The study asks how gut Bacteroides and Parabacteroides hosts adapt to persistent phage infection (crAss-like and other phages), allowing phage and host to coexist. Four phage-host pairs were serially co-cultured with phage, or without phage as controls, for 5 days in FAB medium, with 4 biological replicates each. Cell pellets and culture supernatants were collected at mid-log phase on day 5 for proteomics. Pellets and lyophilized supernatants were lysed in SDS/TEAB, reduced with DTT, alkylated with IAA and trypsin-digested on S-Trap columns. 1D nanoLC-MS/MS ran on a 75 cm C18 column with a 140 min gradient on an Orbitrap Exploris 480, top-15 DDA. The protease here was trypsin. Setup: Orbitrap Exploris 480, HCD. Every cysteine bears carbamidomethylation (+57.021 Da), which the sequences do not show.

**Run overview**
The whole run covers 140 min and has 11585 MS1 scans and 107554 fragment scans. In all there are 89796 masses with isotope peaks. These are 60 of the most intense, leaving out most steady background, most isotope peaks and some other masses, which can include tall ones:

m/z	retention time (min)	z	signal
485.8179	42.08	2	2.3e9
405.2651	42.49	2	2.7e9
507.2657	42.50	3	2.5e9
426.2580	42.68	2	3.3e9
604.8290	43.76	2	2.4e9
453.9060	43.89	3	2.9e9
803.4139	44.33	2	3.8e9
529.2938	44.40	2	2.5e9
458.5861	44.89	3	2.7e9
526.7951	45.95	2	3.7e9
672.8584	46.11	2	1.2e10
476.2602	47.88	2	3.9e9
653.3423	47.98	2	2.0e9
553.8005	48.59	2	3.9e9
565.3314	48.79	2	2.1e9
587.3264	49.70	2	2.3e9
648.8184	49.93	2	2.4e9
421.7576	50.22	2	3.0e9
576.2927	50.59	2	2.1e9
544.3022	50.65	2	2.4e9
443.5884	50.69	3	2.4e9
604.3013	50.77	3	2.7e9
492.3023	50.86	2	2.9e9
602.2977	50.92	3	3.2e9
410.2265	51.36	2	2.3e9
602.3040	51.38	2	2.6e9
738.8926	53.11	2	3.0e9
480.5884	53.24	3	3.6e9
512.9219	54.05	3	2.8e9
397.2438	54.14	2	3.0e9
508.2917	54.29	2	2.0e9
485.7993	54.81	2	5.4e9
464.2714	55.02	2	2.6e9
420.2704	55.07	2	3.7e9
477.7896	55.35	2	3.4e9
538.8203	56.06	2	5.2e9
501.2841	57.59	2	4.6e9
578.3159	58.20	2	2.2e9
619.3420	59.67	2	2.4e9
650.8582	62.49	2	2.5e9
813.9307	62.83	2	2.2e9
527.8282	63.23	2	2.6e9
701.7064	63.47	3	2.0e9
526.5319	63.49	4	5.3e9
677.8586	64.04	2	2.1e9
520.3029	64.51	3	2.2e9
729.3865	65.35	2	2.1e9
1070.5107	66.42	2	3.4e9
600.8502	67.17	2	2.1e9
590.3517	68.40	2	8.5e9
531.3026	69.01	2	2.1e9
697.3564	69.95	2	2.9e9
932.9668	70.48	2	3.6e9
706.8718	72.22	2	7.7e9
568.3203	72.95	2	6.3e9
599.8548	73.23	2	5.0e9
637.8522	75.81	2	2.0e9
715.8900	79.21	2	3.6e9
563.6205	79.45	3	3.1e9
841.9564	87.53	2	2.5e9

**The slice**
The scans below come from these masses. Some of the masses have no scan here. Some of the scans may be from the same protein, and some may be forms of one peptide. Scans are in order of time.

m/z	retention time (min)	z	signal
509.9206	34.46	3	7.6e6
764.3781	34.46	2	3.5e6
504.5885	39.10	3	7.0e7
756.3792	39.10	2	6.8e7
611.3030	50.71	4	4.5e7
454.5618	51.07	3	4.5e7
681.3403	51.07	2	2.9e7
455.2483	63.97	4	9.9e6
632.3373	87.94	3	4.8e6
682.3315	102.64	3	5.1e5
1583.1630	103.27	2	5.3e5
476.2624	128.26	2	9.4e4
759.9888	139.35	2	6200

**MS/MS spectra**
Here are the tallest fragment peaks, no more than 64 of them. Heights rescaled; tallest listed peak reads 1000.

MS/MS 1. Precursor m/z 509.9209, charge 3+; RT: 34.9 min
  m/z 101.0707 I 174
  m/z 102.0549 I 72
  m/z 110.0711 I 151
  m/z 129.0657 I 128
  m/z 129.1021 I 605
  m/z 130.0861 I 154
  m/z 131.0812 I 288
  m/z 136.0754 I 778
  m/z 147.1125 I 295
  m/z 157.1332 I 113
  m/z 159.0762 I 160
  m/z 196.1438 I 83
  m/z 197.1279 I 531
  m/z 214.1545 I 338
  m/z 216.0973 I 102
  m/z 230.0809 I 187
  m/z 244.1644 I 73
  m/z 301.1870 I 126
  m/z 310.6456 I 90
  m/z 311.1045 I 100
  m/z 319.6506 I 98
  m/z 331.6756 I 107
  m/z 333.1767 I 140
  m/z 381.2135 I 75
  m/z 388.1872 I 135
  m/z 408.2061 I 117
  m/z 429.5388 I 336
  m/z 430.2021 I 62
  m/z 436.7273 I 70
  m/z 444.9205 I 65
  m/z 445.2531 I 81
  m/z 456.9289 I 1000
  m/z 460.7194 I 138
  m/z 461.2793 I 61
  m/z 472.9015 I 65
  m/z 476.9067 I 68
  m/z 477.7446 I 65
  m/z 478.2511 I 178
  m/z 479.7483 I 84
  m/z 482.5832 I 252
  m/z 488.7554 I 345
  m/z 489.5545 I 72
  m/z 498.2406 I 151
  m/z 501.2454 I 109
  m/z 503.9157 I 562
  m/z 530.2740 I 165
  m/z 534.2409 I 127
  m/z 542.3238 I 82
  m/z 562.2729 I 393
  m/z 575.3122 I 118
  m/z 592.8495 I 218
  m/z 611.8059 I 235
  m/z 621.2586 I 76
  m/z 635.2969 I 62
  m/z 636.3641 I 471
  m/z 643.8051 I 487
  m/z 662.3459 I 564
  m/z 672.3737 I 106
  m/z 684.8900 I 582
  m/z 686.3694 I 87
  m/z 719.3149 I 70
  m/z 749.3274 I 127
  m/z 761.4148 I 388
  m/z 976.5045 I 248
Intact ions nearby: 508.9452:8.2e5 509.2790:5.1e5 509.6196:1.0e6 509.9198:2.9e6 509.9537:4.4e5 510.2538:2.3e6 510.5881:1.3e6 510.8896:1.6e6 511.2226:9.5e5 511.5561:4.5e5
Leading candidate: QIYM[Oxidation]SQVSNKGEK
How sure: near certain
Other possibilities: none found
Fragment assignments: 101.0707 is a1+, 102.0549 is immonium E, 129.1021 is y1-H2O+, 130.0861 is y1-NH3+, 136.0754 is immonium Y, 147.1125 is y1+, 214.1545 is a2+, 216.0973 is internal-SQ, 311.1045 is internal-YM[Oxidation], 331.6756 is y6++, 333.1767 is y3+, 381.2135 is y7++, 388.1872 is b3-NH3+, 429.5388 is y11+++, 436.7273 is y8-NH3++, 479.7483 is y9-H2O++, 488.7554 is y9++, 503.9157 is prec-H2O+++, 530.2740 is y10-CH4SO++, 534.2409 is b4-H2O+, 562.2729 is y10++, 575.3122 is y5+, 611.8059 is y11-CH4SO++, 635.2969 is y11-NH3++, 643.8051 is y11++, 662.3459 is y6+, 749.3274 is b6-H2O+, 761.4148 is y7+, 976.5045 is y9+

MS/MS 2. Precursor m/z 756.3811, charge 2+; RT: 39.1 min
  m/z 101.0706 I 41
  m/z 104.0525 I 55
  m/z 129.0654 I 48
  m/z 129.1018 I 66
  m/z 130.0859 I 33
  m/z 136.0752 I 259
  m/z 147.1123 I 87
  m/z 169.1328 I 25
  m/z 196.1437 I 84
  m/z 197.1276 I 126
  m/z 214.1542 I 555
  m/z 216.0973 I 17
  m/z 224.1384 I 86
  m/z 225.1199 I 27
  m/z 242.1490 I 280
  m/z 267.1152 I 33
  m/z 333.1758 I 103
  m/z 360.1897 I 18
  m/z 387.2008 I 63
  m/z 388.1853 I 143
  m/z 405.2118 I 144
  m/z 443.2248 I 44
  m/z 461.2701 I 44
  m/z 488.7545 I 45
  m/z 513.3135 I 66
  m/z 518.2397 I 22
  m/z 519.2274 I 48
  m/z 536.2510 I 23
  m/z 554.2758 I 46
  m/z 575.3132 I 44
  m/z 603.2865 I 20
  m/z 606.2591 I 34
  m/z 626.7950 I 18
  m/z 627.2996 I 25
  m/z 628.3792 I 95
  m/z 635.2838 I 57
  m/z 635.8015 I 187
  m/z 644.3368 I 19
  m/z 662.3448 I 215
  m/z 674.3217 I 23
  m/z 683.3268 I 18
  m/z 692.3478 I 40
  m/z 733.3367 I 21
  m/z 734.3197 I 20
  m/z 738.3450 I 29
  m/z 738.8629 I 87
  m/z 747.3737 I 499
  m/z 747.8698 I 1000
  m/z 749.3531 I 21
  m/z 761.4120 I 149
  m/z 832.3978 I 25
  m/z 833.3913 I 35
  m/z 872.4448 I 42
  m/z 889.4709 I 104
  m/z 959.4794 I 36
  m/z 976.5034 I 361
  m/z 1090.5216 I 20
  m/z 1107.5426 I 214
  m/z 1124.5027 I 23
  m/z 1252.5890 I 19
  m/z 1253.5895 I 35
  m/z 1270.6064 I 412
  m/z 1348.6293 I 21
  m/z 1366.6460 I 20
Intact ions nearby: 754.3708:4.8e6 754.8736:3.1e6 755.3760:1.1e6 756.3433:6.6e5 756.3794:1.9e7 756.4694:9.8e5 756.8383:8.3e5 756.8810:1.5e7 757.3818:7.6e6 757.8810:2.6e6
Against scan 1, the neutral mass is about 15.99 Da lighter. The peaks in common include that scan's y1+, y3+, y5+, y6+, y7+, y9+ and y9++. Moved by the same mass, divided by the ion's charge: scan 1's y10++ to 554.2758, y11++ to 635.8015.
Leading candidate: QIYMSQVSNKGEK
How sure: near certain
Other possibilities: none found
Fragment assignments: 101.0706 is a1+, 104.0525 is immonium M, 129.1018 is y1-H2O+, 130.0859 is y1-NH3+, 136.0752 is immonium Y, 147.1123 is y1+, 214.1542 is a2+, 216.0973 is internal-SQ, 224.1384 is b2-H2O+, 225.1199 is b2-NH3+, 242.1490 is b2+, 333.1758 is y3+, 387.2008 is b3-H2O+, 388.1853 is b3-NH3+, 405.2118 is b3+, 461.2701 is y4+, 488.7545 is y9++, 518.2397 is b4-H2O+, 519.2274 is b4-NH3+, 536.2510 is b4+, 554.2758 is y10++, 575.3132 is y5+, 606.2591 is b5-NH3+, 626.7950 is y11-H2O++, 627.2996 is y11-H2O++ 13C, 635.8015 is y11++, 644.3368 is y6-H2O+, 662.3448 is y6+, 674.3217 is b12-H2O++, 683.3268 is b12++, 692.3478 is y12++, 733.3367 is b6-H2O+, 734.3197 is b6-NH3+, 747.3737 is prec-H2O++, 747.8698 is prec-NH3++, 761.4120 is y7+, 832.3978 is b7-H2O+, 833.3913 is b7-NH3+, 872.4448 is y8-NH3+, 889.4709 is y8+, 959.4794 is y9-NH3+, 976.5034 is y9+, 1090.5216 is y10-NH3+, 1107.5426 is y10+, 1252.5890 is y11-H2O+, 1253.5895 is y11-NH3+, 1270.6064 is y11+

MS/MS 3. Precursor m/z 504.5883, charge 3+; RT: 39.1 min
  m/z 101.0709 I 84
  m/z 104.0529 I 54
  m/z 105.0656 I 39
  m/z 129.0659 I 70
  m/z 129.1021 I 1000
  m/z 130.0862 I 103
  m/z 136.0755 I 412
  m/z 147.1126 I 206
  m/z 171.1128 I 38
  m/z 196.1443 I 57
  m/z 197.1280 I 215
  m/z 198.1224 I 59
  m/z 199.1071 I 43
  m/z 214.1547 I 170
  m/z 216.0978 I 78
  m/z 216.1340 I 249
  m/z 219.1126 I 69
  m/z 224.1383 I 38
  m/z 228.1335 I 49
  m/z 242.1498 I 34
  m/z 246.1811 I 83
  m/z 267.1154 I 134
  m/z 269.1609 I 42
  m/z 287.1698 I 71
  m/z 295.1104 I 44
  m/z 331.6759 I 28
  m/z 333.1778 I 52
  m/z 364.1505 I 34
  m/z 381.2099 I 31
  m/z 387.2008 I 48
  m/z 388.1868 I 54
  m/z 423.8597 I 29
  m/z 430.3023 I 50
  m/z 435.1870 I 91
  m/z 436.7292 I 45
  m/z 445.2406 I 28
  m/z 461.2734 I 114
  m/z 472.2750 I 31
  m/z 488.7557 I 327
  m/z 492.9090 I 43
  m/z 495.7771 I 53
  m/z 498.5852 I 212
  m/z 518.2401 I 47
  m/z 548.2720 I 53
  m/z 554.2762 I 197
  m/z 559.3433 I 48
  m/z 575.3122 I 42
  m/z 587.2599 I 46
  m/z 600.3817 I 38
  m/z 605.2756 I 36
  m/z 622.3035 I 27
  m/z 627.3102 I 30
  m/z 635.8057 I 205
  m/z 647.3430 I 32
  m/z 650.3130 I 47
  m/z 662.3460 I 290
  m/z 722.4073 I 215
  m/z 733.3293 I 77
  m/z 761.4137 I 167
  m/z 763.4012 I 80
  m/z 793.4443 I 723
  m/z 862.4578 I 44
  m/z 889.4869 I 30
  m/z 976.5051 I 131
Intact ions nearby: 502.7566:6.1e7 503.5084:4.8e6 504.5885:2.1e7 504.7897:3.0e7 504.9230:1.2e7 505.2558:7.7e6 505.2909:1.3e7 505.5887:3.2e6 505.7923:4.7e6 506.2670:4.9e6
Same neutral mass as scan 2, at another charge and at about the same time. Shared peaks include scan 2's y4+, y5+, y6+, y7+, y9+, y9++, y10++ and y11++.
Leading candidate: QIYMSQVSNKGEK
How sure: near certain
Other possibilities: none found
Fragment assignments: 101.0709 is a1+, 104.0529 is immonium M, 129.1021 is y1-H2O+, 130.0862 is y1-NH3+, 136.0755 is immonium Y, 147.1126 is y1+, 214.1547 is a2+, 216.0978 is internal-SQ, 224.1383 is b2-H2O+, 228.1335 is internal-QV, 242.1498 is b2+, 267.1154 is internal-YM-CO, 295.1104 is internal-YM, 331.6759 is y6++, 333.1778 is y3+, 381.2099 is y7++, 387.2008 is b3-H2O+, 388.1868 is b3-NH3+, 436.7292 is y8-NH3++, 445.2406 is y8++, 461.2734 is y4+, 488.7557 is y9++, 498.5852 is prec-H2O+++, 518.2401 is b4-H2O+, 554.2762 is y10++, 575.3122 is y5+, 605.2756 is b5-H2O+, 635.8057 is y11++, 662.3460 is y6+, 733.3293 is b6-H2O+, 761.4137 is y7+, 976.5051 is y9+
Probable second peptide in the scan: SKAYEAIVK, charge 2, m/z 504.79; its peaks: 216.1340 is b2+, 246.1811 is y2+, 287.1698 is b3+, 430.3023 is y4+, 559.3433 is y5+, 650.3130 is b6+, 722.4073 is y6+, 763.4012 is b7+, 793.4443 is y7+

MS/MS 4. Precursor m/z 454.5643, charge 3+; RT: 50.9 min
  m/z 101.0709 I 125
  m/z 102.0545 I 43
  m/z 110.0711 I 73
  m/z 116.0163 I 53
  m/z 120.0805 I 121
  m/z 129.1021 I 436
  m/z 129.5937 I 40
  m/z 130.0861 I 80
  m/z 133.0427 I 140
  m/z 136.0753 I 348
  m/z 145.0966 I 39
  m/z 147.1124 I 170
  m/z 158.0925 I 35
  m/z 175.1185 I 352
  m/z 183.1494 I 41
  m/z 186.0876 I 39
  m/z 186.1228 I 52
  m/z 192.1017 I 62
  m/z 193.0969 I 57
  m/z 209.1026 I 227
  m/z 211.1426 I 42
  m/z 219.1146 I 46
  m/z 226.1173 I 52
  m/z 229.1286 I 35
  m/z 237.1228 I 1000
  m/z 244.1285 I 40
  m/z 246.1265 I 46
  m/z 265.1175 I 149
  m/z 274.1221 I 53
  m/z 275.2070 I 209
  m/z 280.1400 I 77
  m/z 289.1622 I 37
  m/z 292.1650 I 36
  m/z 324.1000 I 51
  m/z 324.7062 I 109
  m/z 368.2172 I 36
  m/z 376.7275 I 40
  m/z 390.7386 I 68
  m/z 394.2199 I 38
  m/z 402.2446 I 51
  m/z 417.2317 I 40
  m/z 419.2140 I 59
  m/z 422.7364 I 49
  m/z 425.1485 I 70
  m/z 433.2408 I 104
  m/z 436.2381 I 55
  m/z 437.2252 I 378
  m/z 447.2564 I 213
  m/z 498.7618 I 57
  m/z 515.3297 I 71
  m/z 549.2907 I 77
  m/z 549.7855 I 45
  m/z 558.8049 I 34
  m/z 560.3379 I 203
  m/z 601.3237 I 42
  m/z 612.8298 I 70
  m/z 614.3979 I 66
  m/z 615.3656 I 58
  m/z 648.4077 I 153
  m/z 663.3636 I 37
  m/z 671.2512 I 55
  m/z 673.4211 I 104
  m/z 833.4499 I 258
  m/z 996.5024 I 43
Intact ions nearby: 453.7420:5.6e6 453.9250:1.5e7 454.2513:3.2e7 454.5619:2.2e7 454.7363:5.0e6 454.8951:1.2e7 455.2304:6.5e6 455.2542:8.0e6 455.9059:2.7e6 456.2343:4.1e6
Leading candidate: TYTYCILGDKK
How sure: near certain
Other possibilities: none found
Fragment assignments: 129.1021 is y1-H2O+, 129.5937 is y2-NH3++, 130.0861 is y1-NH3+, 133.0427 is immonium C(cam), 136.0753 is immonium Y, 147.1124 is y1+, 237.1228 is a2+, 244.1285 is internal-DK, 246.1265 is internal-CI-CO, 265.1175 is b2+, 274.1221 is internal-CI, 275.2070 is y2+, 324.1000 is internal-YC, 417.2317 is y7++, 425.1485 is internal-TYC, 447.2564 is y4+, 498.7618 is y8++, 549.2907 is y9++, 560.3379 is y5+, 671.2512 is b5-H2O+, 673.4211 is y6+, 833.4499 is y7+

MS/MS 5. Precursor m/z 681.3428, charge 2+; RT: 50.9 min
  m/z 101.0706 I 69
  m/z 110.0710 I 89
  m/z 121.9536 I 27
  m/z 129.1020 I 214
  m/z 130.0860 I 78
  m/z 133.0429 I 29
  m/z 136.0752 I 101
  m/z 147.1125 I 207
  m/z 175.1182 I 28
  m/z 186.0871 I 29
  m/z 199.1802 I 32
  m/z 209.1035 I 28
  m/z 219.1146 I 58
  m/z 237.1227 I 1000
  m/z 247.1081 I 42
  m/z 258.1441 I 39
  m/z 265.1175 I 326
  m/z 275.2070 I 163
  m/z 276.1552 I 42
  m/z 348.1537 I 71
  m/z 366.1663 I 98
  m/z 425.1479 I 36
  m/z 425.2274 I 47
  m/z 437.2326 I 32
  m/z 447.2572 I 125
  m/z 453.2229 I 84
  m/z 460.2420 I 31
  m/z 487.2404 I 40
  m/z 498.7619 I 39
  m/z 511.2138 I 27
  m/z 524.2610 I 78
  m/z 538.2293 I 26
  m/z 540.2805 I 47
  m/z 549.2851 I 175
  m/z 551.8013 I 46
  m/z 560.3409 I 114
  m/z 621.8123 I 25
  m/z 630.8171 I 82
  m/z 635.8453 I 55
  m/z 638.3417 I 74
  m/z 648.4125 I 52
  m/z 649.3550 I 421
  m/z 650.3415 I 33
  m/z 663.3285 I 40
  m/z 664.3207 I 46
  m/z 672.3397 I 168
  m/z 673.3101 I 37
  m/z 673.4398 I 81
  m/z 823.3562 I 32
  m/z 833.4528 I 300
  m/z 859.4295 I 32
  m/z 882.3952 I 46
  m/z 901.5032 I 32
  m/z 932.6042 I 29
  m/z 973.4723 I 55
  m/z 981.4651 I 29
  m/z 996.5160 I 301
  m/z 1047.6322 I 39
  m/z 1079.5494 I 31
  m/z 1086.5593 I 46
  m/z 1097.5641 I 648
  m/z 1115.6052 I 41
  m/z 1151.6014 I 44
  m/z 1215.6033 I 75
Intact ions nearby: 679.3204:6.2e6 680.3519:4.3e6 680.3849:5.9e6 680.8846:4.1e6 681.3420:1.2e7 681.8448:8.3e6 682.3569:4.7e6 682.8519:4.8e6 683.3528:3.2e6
Same neutral mass as scan 4, at another charge and at about the same time. Shared peaks include scan 4's b2+, y1+, y2+, y4+, y5+, y7+, y8++ and y9++.
Leading candidate: TYTYCILGDKK
How sure: near certain
Other possibilities: none found
Fragment assignments: 129.1020 is y1-H2O+, 130.0860 is y1-NH3+, 133.0429 is immonium C(cam), 136.0752 is immonium Y, 147.1125 is y1+, 237.1227 is a2+, 247.1081 is b2-H2O+, 265.1175 is b2+, 275.2070 is y2+, 348.1537 is b3-H2O+, 366.1663 is b3+, 425.1479 is internal-TYC, 447.2572 is y4+, 498.7619 is y8++, 511.2138 is b4-H2O+, 538.2293 is internal-TYCI, 540.2805 is y9-H2O++, 549.2851 is y9++, 560.3409 is y5+, 621.8123 is y10-H2O++, 630.8171 is y10++, 672.3397 is prec-H2O++, 833.4528 is y7+, 996.5160 is y8+, 1079.5494 is y9-H2O+, 1097.5641 is y9+
Probable second peptide in the scan: M[Oxidation]VVDRLENLEK, charge 2, m/z 681.35; its peaks: 276.1552 is y2+, 859.4295 is b7+, 901.5032 is y7+, 973.4723 is b8+, 1086.5593 is b9+, 1115.6052 is y9+, 1215.6033 is b10+

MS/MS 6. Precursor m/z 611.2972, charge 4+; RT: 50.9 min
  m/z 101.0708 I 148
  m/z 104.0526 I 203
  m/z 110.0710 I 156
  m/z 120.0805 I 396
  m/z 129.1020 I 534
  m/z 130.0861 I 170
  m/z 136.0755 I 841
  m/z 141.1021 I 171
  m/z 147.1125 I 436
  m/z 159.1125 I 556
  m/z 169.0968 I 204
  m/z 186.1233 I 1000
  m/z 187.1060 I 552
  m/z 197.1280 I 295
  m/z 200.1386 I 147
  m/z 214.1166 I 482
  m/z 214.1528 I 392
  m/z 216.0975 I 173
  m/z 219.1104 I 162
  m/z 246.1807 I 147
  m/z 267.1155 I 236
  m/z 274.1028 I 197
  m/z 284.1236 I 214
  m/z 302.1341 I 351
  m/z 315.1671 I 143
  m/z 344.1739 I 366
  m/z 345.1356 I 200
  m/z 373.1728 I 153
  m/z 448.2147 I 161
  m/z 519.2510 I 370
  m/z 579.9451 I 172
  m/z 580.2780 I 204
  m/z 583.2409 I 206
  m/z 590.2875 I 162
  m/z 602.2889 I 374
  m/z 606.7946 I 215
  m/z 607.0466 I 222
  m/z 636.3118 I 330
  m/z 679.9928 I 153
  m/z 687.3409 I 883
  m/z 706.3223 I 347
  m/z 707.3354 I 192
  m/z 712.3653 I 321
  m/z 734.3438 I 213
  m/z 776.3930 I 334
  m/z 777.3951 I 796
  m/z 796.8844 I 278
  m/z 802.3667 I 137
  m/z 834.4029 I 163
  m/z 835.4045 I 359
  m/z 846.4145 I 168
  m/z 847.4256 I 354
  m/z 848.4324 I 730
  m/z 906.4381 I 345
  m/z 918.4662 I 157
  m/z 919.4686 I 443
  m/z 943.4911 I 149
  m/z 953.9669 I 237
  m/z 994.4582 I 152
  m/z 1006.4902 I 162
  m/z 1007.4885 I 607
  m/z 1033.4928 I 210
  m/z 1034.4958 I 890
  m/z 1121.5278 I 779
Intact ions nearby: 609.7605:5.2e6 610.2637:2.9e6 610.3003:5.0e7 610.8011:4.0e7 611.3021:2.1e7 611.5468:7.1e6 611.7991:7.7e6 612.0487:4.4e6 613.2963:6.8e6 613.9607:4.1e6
Relative to scan 3, this peptide measures about 930.42 Da heavier. Shifted by that mass, divided by the ion's charge: that scan's y6++ to 796.8844 (y15++ here), y7++ to 846.4145 (y16++ here), y9++ to 953.9669 (y18++ here).
Leading candidate: QIYMSQVSNKGEKFDPAAESGR
How sure: very likely
Other possibilities: none found
Fragment assignments: 101.0708 is a1+, 104.0526 is immonium M, 120.0805 is immonium F, 136.0755 is immonium Y, 214.1528 is a2+, 216.0975 is y4-NH3++, 274.1028 is internal-ESG, 284.1236 is internal-DPA, 315.1671 is internal-SQV, 344.1739 is y7++, 448.2147 is y4+, 519.2510 is y5+, 590.2875 is y6+, 606.7946 is prec-H2O++++, 607.0466 is prec-NH3++++, 636.3118 is y18+++, 679.9928 is y19+++, 687.3409 is y7+, 734.3438 is y20+++, 796.8844 is y15++, 802.3667 is y8+, 846.4145 is y16++, 953.9669 is y18++
Probable second peptide in the scan: VSDAASQWEVK, charge 2, m/z 610.30; its peaks: 147.1125 is y1+, 187.1060 is b2+, 246.1807 is y2+, 302.1341 is b3+, 373.1728 is b4+, 776.3930 is y6+, 847.4256 is y7+, 918.4662 is y8+, 1033.4928 is y9+

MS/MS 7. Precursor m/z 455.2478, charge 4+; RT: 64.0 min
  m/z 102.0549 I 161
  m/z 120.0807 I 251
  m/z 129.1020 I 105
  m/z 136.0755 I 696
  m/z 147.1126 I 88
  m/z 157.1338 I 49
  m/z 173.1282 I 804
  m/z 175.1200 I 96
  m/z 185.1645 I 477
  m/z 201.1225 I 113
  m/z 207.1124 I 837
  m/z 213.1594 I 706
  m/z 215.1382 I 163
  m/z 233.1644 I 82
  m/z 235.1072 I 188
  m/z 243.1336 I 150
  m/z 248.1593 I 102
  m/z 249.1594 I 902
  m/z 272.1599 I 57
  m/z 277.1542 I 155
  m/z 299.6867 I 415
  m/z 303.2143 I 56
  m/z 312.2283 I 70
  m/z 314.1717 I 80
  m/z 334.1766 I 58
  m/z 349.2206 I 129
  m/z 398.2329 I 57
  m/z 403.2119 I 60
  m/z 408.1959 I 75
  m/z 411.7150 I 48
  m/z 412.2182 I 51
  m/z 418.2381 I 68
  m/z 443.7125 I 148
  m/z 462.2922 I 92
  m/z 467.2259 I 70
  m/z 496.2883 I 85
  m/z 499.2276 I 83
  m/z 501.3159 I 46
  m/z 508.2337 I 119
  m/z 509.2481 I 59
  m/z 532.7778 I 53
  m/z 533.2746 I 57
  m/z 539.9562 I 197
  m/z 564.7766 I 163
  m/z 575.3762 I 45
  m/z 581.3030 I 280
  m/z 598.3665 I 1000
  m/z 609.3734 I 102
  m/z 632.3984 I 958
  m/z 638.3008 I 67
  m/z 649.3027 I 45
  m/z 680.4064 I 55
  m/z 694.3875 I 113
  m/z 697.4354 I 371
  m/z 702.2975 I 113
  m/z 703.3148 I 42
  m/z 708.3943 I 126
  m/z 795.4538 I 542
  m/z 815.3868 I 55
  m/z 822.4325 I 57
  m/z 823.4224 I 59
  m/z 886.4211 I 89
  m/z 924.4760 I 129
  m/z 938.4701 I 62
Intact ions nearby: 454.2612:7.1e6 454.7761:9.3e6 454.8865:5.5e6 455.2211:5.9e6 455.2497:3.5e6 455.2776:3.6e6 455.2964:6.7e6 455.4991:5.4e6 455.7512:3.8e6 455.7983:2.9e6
Leading candidate: KDRAPVSIEFYVTHR
How sure: toss-up
Other possibilities: none found
Fragment assignments: 102.0549 is immonium E, 120.0807 is immonium F, 136.0755 is immonium Y, 175.1200 is y1+, 207.1124 is y3++, 411.7150 is y6++, 412.2182 is y6++ 13C, 467.2259 is y7-H2O++, 532.7778 is y8++, 533.2746 is y8++ 13C, 822.4325 is y6+
Probable second peptide in the scan: VIVPLVNR, charge 2, m/z 455.30; its peaks: 213.1594 is b2+, 312.2283 is b3+, 501.3159 is y4+, 598.3665 is y5+, 697.4354 is y6+

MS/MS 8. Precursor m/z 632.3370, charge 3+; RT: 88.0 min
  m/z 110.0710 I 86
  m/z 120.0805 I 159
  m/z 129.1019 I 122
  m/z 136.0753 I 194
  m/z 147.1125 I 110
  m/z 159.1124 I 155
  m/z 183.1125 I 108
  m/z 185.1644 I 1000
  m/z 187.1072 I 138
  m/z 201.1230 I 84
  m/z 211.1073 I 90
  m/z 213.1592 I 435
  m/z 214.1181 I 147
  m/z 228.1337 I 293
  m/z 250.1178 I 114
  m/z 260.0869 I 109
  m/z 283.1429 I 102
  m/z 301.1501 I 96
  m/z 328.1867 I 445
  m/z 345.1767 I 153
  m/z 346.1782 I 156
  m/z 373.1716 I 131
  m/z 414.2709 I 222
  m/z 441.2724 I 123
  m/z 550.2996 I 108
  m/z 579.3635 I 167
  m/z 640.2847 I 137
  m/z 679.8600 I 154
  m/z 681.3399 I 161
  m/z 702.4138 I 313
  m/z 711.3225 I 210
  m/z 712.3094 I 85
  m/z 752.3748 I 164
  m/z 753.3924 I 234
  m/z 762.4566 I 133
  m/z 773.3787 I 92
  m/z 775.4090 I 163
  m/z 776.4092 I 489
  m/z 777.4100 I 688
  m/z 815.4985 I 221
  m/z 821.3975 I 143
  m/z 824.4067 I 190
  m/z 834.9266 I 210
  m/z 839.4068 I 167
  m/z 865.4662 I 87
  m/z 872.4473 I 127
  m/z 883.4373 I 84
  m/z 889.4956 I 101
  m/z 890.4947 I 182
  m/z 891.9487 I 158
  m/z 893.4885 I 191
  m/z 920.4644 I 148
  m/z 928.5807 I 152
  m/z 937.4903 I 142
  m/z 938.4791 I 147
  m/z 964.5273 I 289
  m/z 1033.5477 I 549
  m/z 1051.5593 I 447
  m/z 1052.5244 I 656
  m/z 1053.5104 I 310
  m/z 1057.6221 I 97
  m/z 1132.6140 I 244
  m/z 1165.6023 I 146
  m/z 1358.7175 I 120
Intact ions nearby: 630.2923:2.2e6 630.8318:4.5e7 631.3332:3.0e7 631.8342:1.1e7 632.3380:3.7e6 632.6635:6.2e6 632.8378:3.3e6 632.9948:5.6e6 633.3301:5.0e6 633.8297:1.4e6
Leading candidate: unidentified
A peptide near this m/z would explain some peaks: INYFDDAELIAEQVKK, charge 3, m/z 632.66; its peaks: 147.1125 is y1+, 228.1337 is b2+, 702.4138 is y6+, 815.4985 is y7+, 928.5807 is y8+, 1057.6221 is y9+, 1358.7175 is y12+

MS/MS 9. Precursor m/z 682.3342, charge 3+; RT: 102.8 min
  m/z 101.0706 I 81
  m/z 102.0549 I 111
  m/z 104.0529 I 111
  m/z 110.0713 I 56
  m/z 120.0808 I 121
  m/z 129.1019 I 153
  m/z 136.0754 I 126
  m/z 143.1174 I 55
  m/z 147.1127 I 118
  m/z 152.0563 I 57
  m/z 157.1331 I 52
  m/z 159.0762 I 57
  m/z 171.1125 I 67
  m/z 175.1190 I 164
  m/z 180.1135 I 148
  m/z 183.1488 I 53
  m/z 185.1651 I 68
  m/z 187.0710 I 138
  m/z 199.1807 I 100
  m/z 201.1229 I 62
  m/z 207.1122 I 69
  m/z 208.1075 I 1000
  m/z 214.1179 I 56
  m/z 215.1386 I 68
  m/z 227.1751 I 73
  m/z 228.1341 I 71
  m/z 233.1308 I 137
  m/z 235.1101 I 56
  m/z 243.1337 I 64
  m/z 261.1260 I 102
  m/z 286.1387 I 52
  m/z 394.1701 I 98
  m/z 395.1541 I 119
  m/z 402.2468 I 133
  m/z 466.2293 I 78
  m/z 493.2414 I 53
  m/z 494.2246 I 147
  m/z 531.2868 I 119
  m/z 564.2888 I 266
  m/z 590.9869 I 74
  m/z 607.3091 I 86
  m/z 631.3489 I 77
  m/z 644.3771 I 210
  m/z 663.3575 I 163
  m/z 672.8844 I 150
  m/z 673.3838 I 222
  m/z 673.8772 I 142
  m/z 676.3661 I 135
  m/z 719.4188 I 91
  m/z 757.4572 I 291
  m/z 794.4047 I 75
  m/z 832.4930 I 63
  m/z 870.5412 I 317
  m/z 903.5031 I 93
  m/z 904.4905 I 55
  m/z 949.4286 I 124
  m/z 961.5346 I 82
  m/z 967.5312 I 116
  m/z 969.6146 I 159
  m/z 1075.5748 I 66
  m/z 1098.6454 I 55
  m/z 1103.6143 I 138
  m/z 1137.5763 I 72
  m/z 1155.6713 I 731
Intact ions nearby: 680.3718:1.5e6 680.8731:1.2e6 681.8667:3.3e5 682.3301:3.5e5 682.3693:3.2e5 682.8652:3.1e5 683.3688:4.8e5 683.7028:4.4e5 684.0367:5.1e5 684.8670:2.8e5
Leading candidate: unknown

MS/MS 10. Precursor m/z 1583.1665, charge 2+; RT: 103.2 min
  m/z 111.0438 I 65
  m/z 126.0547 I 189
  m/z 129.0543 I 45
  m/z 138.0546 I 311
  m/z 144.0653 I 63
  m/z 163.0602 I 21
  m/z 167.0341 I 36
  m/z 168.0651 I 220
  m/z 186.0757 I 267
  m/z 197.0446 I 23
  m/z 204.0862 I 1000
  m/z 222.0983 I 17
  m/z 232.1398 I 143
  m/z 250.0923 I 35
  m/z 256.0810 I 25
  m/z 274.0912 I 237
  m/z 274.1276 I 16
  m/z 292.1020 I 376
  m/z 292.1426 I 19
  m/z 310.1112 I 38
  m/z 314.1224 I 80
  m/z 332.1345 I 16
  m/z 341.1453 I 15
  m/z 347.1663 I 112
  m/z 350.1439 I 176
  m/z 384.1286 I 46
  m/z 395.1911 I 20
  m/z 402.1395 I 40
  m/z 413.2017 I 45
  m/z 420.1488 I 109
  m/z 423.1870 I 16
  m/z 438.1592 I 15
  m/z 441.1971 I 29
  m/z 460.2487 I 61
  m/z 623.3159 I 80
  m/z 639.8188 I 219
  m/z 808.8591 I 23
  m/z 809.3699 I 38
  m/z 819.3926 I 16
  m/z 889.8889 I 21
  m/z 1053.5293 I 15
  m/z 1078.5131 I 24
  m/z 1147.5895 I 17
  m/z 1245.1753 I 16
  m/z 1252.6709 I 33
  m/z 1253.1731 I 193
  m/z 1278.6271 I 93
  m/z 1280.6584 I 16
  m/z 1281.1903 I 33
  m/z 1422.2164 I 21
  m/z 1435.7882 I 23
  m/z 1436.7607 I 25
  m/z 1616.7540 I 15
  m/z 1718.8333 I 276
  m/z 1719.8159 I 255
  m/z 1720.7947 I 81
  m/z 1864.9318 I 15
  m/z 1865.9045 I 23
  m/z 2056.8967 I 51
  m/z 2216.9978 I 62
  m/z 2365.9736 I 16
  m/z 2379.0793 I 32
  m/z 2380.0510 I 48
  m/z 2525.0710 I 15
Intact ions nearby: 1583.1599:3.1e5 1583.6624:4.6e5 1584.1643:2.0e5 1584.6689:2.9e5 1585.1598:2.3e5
Leading candidate: unknown

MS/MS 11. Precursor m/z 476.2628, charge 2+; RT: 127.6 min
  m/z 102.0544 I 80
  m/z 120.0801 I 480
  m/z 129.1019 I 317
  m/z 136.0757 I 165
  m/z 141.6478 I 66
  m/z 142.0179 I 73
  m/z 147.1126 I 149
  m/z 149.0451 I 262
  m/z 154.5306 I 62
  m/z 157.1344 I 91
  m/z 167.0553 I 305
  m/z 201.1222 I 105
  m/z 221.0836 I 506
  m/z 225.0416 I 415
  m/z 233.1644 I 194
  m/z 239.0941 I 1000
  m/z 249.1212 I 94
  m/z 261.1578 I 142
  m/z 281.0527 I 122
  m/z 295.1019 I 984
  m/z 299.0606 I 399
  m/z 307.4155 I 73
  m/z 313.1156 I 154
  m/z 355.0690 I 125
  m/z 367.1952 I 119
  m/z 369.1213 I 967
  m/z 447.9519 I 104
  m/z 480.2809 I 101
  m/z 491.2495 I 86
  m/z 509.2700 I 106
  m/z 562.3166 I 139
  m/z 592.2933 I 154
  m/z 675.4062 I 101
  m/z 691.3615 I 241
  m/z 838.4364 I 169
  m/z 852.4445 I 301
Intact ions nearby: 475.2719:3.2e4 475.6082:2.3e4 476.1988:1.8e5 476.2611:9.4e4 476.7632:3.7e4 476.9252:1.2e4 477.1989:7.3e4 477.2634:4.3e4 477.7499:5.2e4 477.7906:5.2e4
Leading candidate: unknown

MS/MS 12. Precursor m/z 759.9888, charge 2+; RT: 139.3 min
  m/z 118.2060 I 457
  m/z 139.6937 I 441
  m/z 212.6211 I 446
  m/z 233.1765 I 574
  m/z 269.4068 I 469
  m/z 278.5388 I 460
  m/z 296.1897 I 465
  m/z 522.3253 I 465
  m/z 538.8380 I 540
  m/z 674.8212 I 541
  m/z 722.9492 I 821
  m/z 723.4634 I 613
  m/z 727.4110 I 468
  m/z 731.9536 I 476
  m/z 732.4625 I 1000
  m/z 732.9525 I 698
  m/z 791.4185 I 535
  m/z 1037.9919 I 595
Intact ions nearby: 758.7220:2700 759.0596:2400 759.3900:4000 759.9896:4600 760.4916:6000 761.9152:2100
Leading candidate: VLGVALLAFLVLYK
How sure: toss-up
Other possibilities: none found
Fragment assignments: 522.3253 is y4+

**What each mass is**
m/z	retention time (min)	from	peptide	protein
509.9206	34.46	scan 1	QIYM[Oxidation]SQVSNKGEK	Insulinase family protein (A0AB37MAM4)
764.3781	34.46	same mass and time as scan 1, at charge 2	QIYM[Oxidation]SQVSNKGEK	Insulinase family protein (A0AB37MAM4)
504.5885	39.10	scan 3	QIYMSQVSNKGEK	Insulinase family protein (A0AB37MAM4)
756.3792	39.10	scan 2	QIYMSQVSNKGEK	Insulinase family protein (A0AB37MAM4)
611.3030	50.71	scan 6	QIYMSQVSNKGEKFDPAAESGR	Insulinase family protein (A0AB37MAM4)
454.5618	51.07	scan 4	TYTYCILGDKK	Insulinase family protein (A0AB37MAM4)
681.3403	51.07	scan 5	TYTYCILGDKK	Insulinase family protein (A0AB37MAM4)
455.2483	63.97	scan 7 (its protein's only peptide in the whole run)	KDRAPVSIEFYVTHR (only a guess)	Competence protein CoiA-like N-terminal domain-containing protein (A0A943E166), if the peptide is right (rests on one peptide)
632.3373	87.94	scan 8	no label	-
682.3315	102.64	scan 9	no label	-
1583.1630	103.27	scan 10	no label	-
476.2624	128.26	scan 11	no label	-
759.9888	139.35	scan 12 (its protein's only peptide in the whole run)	VLGVALLAFLVLYK (uncertain)	Uncharacterized protein (A0A6N2WZ14), if the peptide is right (rests on one peptide)

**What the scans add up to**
- Scans 1, 2, 3, 4, 5 and 6: 3 peptides of Insulinase family protein (DWZ32_15330, A0AB37MAM4, Bacteroides intestinalis). These scans cover residues 775-796 and 938-948 of its 972 residues.